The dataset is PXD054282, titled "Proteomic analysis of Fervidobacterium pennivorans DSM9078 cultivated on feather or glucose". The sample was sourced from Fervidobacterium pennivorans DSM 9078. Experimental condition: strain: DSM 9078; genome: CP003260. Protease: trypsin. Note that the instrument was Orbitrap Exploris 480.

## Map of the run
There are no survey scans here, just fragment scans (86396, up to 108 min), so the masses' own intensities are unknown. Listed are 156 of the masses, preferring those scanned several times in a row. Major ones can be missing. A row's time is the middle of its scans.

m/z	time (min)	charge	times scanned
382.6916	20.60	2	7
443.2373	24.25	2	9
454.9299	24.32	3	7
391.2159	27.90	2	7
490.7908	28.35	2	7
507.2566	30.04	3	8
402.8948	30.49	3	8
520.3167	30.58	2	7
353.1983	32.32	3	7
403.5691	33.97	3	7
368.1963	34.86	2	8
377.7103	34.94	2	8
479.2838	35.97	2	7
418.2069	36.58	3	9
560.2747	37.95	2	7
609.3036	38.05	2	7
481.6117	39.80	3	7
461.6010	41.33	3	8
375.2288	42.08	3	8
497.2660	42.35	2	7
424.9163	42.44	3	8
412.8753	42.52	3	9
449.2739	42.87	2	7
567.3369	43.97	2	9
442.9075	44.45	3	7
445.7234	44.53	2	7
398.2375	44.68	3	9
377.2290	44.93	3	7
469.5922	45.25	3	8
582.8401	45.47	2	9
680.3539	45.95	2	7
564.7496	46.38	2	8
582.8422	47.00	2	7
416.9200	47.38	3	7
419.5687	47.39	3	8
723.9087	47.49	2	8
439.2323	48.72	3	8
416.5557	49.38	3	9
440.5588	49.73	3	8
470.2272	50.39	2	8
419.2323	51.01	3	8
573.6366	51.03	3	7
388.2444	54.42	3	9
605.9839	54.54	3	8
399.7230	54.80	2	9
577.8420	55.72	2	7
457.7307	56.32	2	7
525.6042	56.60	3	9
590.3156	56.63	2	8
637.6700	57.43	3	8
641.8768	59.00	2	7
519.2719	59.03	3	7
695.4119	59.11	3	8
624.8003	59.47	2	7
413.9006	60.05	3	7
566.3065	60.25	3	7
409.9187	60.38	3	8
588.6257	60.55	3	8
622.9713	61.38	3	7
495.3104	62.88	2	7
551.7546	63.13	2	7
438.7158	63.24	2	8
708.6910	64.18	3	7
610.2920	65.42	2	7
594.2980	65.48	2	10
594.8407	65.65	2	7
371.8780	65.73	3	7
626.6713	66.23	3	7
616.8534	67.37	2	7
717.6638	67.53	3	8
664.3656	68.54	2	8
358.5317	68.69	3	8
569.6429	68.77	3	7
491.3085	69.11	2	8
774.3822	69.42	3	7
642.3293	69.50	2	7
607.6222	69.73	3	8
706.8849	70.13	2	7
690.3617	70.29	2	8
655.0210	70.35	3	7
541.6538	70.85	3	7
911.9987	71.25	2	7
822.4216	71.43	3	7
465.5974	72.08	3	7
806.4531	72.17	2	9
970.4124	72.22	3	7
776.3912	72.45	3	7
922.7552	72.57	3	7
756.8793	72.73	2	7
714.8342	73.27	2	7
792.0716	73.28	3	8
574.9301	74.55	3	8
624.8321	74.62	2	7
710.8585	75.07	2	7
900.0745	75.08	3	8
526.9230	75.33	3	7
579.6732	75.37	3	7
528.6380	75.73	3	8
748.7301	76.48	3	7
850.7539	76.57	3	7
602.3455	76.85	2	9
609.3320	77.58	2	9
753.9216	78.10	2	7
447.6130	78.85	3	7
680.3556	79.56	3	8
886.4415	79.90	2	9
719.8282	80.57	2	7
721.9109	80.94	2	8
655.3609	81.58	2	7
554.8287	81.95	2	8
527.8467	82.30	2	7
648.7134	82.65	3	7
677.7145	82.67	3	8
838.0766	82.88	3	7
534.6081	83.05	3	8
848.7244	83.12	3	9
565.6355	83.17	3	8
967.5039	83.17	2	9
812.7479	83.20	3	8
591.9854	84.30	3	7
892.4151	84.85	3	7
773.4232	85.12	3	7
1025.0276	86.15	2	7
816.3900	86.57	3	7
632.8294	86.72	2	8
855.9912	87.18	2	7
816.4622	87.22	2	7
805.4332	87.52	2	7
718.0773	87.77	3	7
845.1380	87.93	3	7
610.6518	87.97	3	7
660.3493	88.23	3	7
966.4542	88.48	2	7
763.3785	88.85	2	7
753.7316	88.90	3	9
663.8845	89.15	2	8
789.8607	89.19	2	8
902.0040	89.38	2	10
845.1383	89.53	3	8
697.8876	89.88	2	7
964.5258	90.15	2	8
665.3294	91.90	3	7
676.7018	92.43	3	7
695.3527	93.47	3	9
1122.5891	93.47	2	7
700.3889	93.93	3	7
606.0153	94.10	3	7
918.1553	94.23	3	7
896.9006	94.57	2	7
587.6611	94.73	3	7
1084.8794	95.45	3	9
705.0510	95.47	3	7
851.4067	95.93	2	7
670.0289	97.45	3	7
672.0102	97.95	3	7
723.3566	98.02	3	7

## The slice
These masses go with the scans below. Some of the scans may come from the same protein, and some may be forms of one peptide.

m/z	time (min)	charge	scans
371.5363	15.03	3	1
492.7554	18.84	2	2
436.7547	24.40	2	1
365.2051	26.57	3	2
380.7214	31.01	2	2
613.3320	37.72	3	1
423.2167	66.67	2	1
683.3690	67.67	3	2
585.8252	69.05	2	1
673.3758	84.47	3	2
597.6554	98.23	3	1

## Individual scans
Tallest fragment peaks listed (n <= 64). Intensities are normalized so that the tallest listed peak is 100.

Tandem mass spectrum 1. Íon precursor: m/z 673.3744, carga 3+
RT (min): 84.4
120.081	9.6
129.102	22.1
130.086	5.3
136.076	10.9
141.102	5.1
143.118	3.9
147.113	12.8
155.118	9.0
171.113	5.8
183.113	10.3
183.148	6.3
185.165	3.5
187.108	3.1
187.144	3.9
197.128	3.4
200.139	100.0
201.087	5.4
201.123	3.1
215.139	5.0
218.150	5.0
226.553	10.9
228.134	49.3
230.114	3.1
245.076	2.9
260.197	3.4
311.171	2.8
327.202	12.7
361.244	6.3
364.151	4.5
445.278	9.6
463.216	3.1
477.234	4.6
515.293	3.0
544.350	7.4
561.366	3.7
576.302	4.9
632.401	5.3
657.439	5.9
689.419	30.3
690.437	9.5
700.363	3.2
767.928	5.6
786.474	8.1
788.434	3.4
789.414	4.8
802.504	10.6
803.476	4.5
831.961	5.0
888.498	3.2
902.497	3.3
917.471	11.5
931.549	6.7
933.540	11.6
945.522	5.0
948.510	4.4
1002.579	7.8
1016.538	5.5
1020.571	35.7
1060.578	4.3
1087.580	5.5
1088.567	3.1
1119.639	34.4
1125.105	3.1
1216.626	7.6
Peptide matches:
#1 VKGFLQDEVAEIGATVTIK, 99%
From: 2-amino-4-ketopentanoate thiolase (Ferpe_1991, H9UEU6)
Labelled peaks: 120.081 (imm(F)), 129.102 (y1-H2O), 130.086 (y1-NH3), 147.113 (y1), 230.114 (internal GAT), 260.197 (y2), 361.244 (y3), 561.366 (y5), 632.401 (y6), 689.419 (y7), 788.434 (b7), 802.504 (y8), 917.471 (b8), 931.549 (y9), 1002.579 (y10), 1016.538 (b9), 1087.580 (b10), 1216.626 (b11)
Probable co-eluting peptide: NIVSFEIVNIAK (2+, m/z 673.89): 218.150 (y2), 228.134 (b2), 327.202 (b3), 445.278 (y4), 544.350 (y5), 786.474 (y7), 902.497 (b8), 933.540 (y8), 1020.571 (y9), 1119.639 (y10)

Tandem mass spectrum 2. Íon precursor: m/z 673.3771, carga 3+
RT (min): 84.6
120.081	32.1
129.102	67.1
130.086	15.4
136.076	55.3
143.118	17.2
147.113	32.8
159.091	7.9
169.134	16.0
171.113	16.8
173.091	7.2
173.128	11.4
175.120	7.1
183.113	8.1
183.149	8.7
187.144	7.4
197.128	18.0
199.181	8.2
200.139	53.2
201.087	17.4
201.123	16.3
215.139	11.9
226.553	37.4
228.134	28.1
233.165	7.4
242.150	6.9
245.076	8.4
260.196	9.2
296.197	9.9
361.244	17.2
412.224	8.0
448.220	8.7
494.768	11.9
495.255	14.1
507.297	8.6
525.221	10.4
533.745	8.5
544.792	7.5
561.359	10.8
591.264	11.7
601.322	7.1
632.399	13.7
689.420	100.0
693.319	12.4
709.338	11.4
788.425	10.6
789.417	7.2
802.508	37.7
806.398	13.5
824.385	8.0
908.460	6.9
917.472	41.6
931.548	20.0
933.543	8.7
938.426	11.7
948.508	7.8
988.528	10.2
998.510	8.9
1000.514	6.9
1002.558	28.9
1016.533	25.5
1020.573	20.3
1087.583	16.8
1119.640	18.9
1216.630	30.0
Same precursor as scan 1 and at about the same time. Recurring here: that scan's y1, y2, y3, y5, y6, y7, y8 and y9.
Peptide matches:
#1 VKGFLQDEVAEIGATVTIK, 99%
From: 2-amino-4-ketopentanoate thiolase (Ferpe_1991, H9UEU6)
Labelled peaks: 120.081 (imm(F)), 129.102 (y1-H2O), 130.086 (y1-NH3), 147.113 (y1), 242.150 (internal IGA), 260.196 (y2), 361.244 (y3), 561.359 (y5), 632.399 (y6), 689.420 (y7), 788.425 (b7), 802.508 (y8), 917.472 (b8), 931.548 (y9), 1016.533 (b9), 1087.583 (b10), 1216.630 (b11)

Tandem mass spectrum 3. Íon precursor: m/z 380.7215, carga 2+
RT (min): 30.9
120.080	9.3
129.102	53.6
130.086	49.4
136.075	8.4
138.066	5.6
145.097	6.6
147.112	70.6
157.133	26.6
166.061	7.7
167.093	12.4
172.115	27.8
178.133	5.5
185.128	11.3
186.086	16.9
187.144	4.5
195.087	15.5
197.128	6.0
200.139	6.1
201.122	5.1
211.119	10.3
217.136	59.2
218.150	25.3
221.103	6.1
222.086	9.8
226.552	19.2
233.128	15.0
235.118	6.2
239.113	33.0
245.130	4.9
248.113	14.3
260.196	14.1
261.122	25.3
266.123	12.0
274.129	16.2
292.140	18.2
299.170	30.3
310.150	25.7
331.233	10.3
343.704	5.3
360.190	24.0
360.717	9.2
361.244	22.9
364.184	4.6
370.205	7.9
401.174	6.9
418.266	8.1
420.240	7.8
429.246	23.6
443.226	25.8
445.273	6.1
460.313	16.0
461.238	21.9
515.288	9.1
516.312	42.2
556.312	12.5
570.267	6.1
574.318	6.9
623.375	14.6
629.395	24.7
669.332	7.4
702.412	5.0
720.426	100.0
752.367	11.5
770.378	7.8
Peptide matches:
#1 MLANLAK, 99%
From: 2-amino-4-ketopentanoate thiolase (Ferpe_1991, H9UEU6)
Labelled peaks: 129.102 (y1-H2O), 130.086 (y1-NH3), 147.112 (y1), 200.139 (y2-H2O), 201.122 (y2-NH3), 217.136 (a2), 218.150 (y2), 245.130 (b2), 299.170 (internal LAN), 331.233 (y3), 370.205 (internal ANLA), 445.273 (y4), 516.312 (y5), 629.395 (y6)
Probable co-eluting peptide: LATHPYVTIK (3+, m/z 381.56): 185.128 (b2), 260.196 (y2), 361.244 (y3), 460.313 (y4), 623.375 (y5), 720.426 (y6)

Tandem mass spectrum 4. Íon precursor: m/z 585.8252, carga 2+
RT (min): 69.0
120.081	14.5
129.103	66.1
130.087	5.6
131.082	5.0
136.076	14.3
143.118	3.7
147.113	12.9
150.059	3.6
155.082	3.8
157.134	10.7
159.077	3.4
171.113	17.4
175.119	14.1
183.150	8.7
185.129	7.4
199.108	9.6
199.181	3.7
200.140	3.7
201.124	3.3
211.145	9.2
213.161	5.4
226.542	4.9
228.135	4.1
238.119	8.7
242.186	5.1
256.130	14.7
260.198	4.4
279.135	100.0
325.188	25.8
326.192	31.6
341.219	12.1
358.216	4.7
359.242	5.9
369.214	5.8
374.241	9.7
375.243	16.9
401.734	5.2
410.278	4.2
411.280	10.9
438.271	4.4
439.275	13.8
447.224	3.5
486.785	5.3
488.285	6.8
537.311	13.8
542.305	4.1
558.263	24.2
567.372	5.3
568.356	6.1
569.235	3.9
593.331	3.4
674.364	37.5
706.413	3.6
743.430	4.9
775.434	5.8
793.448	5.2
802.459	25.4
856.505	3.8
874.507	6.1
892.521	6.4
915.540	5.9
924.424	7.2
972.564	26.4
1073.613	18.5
Peptide matches: unassigned

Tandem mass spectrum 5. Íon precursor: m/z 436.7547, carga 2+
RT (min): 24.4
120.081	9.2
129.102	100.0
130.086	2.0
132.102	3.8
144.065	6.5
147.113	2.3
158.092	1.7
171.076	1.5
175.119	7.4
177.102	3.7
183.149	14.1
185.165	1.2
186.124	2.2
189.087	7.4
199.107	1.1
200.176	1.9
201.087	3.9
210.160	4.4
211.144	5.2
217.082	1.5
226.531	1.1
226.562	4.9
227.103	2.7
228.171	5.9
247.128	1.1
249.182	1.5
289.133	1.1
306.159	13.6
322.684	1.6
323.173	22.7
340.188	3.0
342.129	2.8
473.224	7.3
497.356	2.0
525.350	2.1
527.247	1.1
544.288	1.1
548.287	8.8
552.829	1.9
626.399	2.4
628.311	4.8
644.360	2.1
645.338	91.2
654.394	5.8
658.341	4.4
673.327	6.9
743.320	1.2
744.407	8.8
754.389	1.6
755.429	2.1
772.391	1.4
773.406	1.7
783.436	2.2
Peptide matches:
#1 KVPLEMR, 99%
From: 2-amino-4-ketopentanoate thiolase (Ferpe_1991, H9UEU6)
Labelled peaks: 158.092 (y1-NH3), 175.119 (y1), 200.176 (a2), 210.160 (b2-H2O), 211.144 (b2-NH3), 228.171 (b2), 289.133 (y2-NH3), 306.159 (y2), 323.173 (y5++), 340.188 (internal PLE), 548.287 (y4), 628.311 (y5-NH3), 645.338 (y5), 744.407 (y6)

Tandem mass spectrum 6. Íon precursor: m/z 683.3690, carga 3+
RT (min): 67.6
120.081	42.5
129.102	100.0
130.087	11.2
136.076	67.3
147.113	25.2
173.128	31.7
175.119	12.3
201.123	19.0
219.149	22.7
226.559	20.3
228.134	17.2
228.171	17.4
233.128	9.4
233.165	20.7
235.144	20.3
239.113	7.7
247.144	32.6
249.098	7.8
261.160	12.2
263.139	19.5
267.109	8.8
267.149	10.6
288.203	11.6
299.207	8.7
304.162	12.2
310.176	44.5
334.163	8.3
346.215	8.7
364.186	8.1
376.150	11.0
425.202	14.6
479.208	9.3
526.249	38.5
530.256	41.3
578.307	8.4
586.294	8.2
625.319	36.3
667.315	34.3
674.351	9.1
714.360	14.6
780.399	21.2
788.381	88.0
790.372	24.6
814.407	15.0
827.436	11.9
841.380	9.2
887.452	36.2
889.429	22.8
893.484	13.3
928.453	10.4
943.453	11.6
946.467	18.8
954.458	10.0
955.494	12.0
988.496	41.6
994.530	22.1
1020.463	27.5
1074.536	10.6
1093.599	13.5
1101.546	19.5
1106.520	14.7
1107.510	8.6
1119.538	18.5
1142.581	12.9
Peptide matches:
#1 KGDWVQIQVTILHPEER, 99%
From: 2-amino-4-ketopentanoate thiolase (Ferpe_1991, H9UEU6)
Labelled peaks: 175.119 (y1), 304.162 (y2), 334.163 (y5++), 530.256 (y4), 578.307 (b10++), 586.294 (b5), 667.315 (y5), 714.360 (b6), 780.399 (y6), 827.436 (b7), 893.484 (y7), 955.494 (b8), 994.530 (y8), 1093.599 (y9)
Probable co-eluting peptide: VKAPYDGAGSLTVYVTDYK (3+, m/z 683.02): 147.113 (y1), 228.171 (b2), 299.207 (b3), 310.176 (y2), 425.202 (y3), 526.249 (y4), 625.319 (y5), 674.351 (b6), 788.381 (y6), 887.452 (y7), 946.467 (b10), 988.496 (y8)

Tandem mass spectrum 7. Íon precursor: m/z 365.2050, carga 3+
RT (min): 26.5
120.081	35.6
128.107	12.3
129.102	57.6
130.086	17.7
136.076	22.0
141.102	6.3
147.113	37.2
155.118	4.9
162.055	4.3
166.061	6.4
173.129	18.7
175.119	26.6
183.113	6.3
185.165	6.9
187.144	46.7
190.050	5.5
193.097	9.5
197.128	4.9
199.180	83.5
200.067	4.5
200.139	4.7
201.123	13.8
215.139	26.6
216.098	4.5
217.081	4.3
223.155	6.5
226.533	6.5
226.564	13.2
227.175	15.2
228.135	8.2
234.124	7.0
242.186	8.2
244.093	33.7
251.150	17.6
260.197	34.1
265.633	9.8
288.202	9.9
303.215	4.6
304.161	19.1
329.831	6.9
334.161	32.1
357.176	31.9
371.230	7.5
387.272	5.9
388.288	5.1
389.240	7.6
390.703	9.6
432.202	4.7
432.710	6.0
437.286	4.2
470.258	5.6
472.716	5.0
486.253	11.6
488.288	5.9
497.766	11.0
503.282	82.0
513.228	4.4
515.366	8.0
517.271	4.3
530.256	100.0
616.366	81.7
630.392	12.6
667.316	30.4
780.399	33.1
Relative to scan 6, this peptide measures about 954.49 Da lighter. The peaks in common include that scan's y1, y2, y4, y5, y5++ and y6.
Peptide matches:
#1 VTILHPEER, 99%
From: 2-amino-4-ketopentanoate thiolase (Ferpe_1991, H9UEU6)
Labelled peaks: 173.129 (a2), 175.119 (y1), 183.113 (b2-H2O), 201.123 (b2), 265.633 (y4++), 304.161 (y2), 334.161 (y5++), 390.703 (y6++), 497.766 (y8++), 513.228 (y4-NH3), 530.256 (y4), 667.316 (y5), 780.399 (y6)

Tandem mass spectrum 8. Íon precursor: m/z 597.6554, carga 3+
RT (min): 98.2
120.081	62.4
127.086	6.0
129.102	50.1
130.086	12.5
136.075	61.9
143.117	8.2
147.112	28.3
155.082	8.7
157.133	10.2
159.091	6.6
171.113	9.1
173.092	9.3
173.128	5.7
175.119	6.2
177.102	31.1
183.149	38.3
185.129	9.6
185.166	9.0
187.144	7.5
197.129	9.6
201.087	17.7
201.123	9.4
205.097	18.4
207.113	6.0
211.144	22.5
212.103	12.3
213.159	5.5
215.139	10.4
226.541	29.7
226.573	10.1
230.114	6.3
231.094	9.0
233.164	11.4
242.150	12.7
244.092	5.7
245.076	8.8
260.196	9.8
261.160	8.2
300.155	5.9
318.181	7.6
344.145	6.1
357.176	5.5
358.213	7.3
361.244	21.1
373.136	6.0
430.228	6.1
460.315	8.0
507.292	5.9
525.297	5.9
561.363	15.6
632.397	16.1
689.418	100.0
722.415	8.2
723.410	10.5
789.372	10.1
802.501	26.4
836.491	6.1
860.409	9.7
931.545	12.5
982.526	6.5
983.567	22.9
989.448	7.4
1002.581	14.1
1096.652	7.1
Against scan 1, the neutral mass is about 227.16 Da lighter. The peaks in common include that scan's y2, y3, y5, y6, y7, y8, y9 and y10. Shifted by that mass: scan 1's b9 to 789.372 (b7 here), b10 to 860.409 (b8 here), b11 to 989.448 (b9 here).
Peptide matches:
#1 GFLQDEVAEIGATVTIK, 99%
From: 2-amino-4-ketopentanoate thiolase (Ferpe_1991, H9UEU6)
Labelled peaks: 120.081 (imm(F)), 129.102 (y1-H2O), 130.086 (y1-NH3), 143.117 (internal VA-CO), 147.112 (y1), 155.082 (internal AT-H2O), 171.113 (internal VA), 173.092 (internal AT), 173.128 (internal TV-CO), 177.102 (a2), 187.144 (internal TI-CO), 197.129 (internal TI-H2O), 201.087 (internal AE), 201.123 (internal TV), 205.097 (b2), 212.103 (internal GAT-H2O), 215.139 (internal TI), 230.114 (internal GAT), 233.164 (internal FL-CO), 242.150 (internal LQ), 244.092 (internal QD), 245.076 (internal DE), 260.196 (y2), 261.160 (internal FL), 300.155 (internal EVA), 318.181 (b3), 344.145 (internal DEV), 357.176 (internal LQD), 361.244 (y3), 373.136 (internal QDE), 460.315 (y4), 561.363 (y5), 632.397 (y6), 689.418 (y7), 789.372 (b7), 802.501 (y8), 860.409 (b8), 931.545 (y9), 989.448 (b9), 1002.581 (y10)

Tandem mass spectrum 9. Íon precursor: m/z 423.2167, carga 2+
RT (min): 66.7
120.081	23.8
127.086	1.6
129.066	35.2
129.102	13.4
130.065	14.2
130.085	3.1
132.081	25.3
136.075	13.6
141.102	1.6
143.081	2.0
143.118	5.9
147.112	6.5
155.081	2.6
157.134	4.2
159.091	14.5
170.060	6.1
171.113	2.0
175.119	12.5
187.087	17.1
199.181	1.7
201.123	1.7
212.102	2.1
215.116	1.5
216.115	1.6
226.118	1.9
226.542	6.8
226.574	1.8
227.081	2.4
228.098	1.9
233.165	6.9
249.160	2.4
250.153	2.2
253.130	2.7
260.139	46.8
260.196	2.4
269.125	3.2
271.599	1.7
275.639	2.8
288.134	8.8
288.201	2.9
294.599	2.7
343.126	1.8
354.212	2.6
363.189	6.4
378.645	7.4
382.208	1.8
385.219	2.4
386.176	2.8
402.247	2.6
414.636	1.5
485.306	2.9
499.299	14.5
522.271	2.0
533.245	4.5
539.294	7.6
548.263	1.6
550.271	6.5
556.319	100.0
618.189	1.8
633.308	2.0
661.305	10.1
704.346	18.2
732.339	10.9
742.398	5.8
Peptide matches: no reliable match

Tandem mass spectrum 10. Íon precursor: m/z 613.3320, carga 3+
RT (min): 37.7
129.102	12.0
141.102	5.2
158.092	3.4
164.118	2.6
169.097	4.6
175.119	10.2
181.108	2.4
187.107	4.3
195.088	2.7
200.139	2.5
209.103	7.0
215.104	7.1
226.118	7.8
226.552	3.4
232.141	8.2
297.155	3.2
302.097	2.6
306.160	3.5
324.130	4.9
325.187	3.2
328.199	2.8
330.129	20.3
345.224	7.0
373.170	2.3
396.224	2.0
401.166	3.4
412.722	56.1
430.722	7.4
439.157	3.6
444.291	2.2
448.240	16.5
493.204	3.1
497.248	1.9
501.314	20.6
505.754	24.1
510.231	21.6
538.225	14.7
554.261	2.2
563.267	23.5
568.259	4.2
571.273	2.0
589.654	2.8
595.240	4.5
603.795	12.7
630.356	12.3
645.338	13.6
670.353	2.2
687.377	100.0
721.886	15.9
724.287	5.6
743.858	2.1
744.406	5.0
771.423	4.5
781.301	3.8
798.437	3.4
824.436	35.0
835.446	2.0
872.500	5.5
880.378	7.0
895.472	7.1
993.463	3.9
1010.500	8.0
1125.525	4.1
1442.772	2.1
Compared with scan 5, the neutral mass is about 965.48 Da heavier. Shared peaks include scan 5's y1, y2, y5 and y6.
Peptide matches:
#1 APQVPEDTKKVPLEMR, 90%
From: 2-amino-4-ketopentanoate thiolase (Ferpe_1991, H9UEU6)
Labelled peaks: 141.102 (a2), 158.092 (y1-NH3), 169.097 (b2), 175.119 (y1), 297.155 (b3), 306.160 (y2), 396.224 (b4), 589.654 (y15+++), 645.338 (y5), 721.886 (y12++), 744.406 (y6), 771.423 (y13++), 835.446 (y14++), 872.500 (y7), 1442.772 (y12)

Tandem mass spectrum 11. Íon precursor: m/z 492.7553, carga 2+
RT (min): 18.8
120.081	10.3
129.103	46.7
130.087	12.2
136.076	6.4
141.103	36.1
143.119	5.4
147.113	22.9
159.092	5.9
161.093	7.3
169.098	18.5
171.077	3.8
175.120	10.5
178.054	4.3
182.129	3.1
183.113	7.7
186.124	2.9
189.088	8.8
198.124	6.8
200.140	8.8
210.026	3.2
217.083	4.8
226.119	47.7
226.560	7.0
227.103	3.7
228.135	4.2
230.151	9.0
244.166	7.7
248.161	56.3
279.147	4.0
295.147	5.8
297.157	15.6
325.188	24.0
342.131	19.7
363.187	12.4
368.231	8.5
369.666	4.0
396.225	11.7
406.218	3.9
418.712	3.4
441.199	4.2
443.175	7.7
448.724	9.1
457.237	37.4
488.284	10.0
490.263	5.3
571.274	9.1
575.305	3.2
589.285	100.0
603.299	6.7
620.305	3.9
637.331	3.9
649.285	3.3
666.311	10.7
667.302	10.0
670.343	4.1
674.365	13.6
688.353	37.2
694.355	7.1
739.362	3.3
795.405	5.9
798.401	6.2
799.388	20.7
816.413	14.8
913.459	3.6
Relative to scan 10, the neutral mass is about 853.48 Da lighter. Shared peaks include scan 10's b2, b3 and b4. Shifted by that mass, divided by the ion's charge: scan 10's y12 to 589.285 (y5 here), y12++ to 295.147 (y5++ here).
Peptide matches:
#1 APQVPEDTK, 99%
From: 2-amino-4-ketopentanoate thiolase (Ferpe_1991, H9UEU6)
Labelled peaks: 129.103 (y1-H2O), 130.087 (y1-NH3), 141.103 (a2), 147.113 (y1), 169.098 (b2), 189.088 (internal DT-CO), 198.124 (internal PQ-CO), 200.140 (internal QV-CO), 217.083 (internal DT), 226.119 (internal PQ), 227.103 (internal PE), 228.135 (internal QV), 230.151 (y2-H2O), 248.161 (y2), 279.147 (b3-H2O), 295.147 (y5++), 297.157 (b3), 325.188 (internal PQV), 342.131 (internal PED), 363.187 (y3), 368.231 (a4), 396.225 (b4), 441.199 (internal VPED), 448.724 (y8-NH3++), 457.237 (y8++), 571.274 (y5-H2O), 589.285 (y5), 666.311 (internal PQVPED), 670.343 (y6-H2O), 688.353 (y6), 798.401 (y7-H2O), 799.388 (y7-NH3), 816.413 (y7), 913.459 (y8)

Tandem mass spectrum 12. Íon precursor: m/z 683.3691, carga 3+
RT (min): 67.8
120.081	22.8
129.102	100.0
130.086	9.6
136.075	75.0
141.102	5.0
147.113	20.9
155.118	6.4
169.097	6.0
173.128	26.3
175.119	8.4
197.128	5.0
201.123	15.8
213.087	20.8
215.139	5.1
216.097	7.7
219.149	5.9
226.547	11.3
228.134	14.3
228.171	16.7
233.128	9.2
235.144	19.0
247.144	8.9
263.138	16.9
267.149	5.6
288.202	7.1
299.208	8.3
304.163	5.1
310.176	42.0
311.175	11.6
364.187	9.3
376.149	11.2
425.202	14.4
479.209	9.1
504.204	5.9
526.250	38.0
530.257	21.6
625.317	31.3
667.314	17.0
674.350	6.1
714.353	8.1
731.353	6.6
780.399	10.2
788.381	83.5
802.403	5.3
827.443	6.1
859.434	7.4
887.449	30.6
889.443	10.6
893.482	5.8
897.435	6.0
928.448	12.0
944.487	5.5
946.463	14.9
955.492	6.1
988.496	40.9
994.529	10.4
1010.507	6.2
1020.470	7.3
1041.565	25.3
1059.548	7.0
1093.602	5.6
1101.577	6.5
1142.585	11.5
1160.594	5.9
The same precursor as scan 6 and at about the same time. The peaks in common include that scan's y1, y2, y4, y5, y6, y7, y8 and y9.
Peptide matches:
#1 KGDWVQIQVTILHPEER, 90%
From: 2-amino-4-ketopentanoate thiolase (Ferpe_1991, H9UEU6)
Labelled peaks: 169.097 (b2-NH3), 175.119 (y1), 304.163 (y2), 530.257 (y4), 667.314 (y5), 714.353 (b6), 780.399 (y6), 827.443 (b7), 893.482 (y7), 955.492 (b8), 994.529 (y8), 1093.602 (y9)
Probable co-eluting peptide: VKAPYDGAGSLTVYVTDYK (3+, m/z 683.02): 147.113 (y1), 228.171 (b2), 299.208 (b3), 310.176 (y2), 425.202 (y3), 526.250 (y4), 625.317 (y5), 674.350 (b6), 788.381 (y6), 802.403 (b8), 859.434 (b9), 887.449 (y7), 946.463 (b10), 988.496 (y8), 1059.548 (b11), 1101.577 (y9), 1160.594 (b12)

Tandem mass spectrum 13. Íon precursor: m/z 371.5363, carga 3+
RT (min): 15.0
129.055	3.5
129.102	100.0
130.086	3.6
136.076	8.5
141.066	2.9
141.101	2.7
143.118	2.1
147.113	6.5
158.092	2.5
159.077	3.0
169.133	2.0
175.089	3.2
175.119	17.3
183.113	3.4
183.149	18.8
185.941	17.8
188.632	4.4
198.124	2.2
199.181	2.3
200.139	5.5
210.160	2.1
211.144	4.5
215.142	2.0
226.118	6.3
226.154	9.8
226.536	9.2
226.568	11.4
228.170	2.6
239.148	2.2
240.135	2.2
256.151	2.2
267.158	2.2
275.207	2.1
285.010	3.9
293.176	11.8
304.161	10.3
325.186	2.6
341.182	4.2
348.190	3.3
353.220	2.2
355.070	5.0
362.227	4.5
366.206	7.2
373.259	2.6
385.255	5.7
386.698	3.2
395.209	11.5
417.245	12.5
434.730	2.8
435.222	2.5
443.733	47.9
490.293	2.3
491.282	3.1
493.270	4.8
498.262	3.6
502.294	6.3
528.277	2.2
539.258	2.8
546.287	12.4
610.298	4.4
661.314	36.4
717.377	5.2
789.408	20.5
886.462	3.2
Compared with scan 11, this peptide measures about 128.09 Da heavier. The peaks in common include that scan's y1. Shifted by that mass: that scan's y3 to 491.282 (y4 here), y5 to 717.377 (y6 here).
Peptide matches:
#1 APQVPEDTKK, 90%
From: 2-amino-4-ketopentanoate thiolase (Ferpe_1991, H9UEU6)
Labelled peaks: 129.102 (y1-H2O), 130.086 (y1-NH3), 141.101 (a2), 147.113 (y1), 188.632 (y3++), 275.207 (y2), 491.282 (y4), 493.270 (b5), 717.377 (y6)
Probable co-eluting peptide: KVPKDEIER (3+, m/z 371.88): 175.119 (y1), 228.170 (b2), 304.161 (y2), 417.245 (y3), 546.287 (y4), 661.314 (y5), 789.408 (y6), 886.462 (y7)

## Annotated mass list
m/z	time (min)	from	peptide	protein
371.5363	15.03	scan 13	APQVPEDTKK	2-amino-4-ketopentanoate thiolase (H9UEU6)
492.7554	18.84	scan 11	APQVPEDTK	2-amino-4-ketopentanoate thiolase (H9UEU6)
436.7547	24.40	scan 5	KVPLEMR	2-amino-4-ketopentanoate thiolase (H9UEU6)
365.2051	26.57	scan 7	VTILHPEER	2-amino-4-ketopentanoate thiolase (H9UEU6)
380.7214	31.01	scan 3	MLANLAK	2-amino-4-ketopentanoate thiolase (H9UEU6)
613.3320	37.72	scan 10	APQVPEDTKKVPLEMR	2-amino-4-ketopentanoate thiolase (H9UEU6)
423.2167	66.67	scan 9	unknown	-
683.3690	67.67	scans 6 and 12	KGDWVQIQVTILHPEER	2-amino-4-ketopentanoate thiolase (H9UEU6)
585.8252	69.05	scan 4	unknown	-
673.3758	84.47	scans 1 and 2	VKGFLQDEVAEIGATVTIK	2-amino-4-ketopentanoate thiolase (H9UEU6)
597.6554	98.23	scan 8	GFLQDEVAEIGATVTIK	2-amino-4-ketopentanoate thiolase (H9UEU6)

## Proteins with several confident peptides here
- Scans 1, 2, 3, 5, 6, 7, 8, 10, 11, 12 and 13: 9 peptides of 2-amino-4-ketopentanoate thiolase (Ferpe_1991, H9UEU6). These scans cover residues 1-59 of its 107 residues.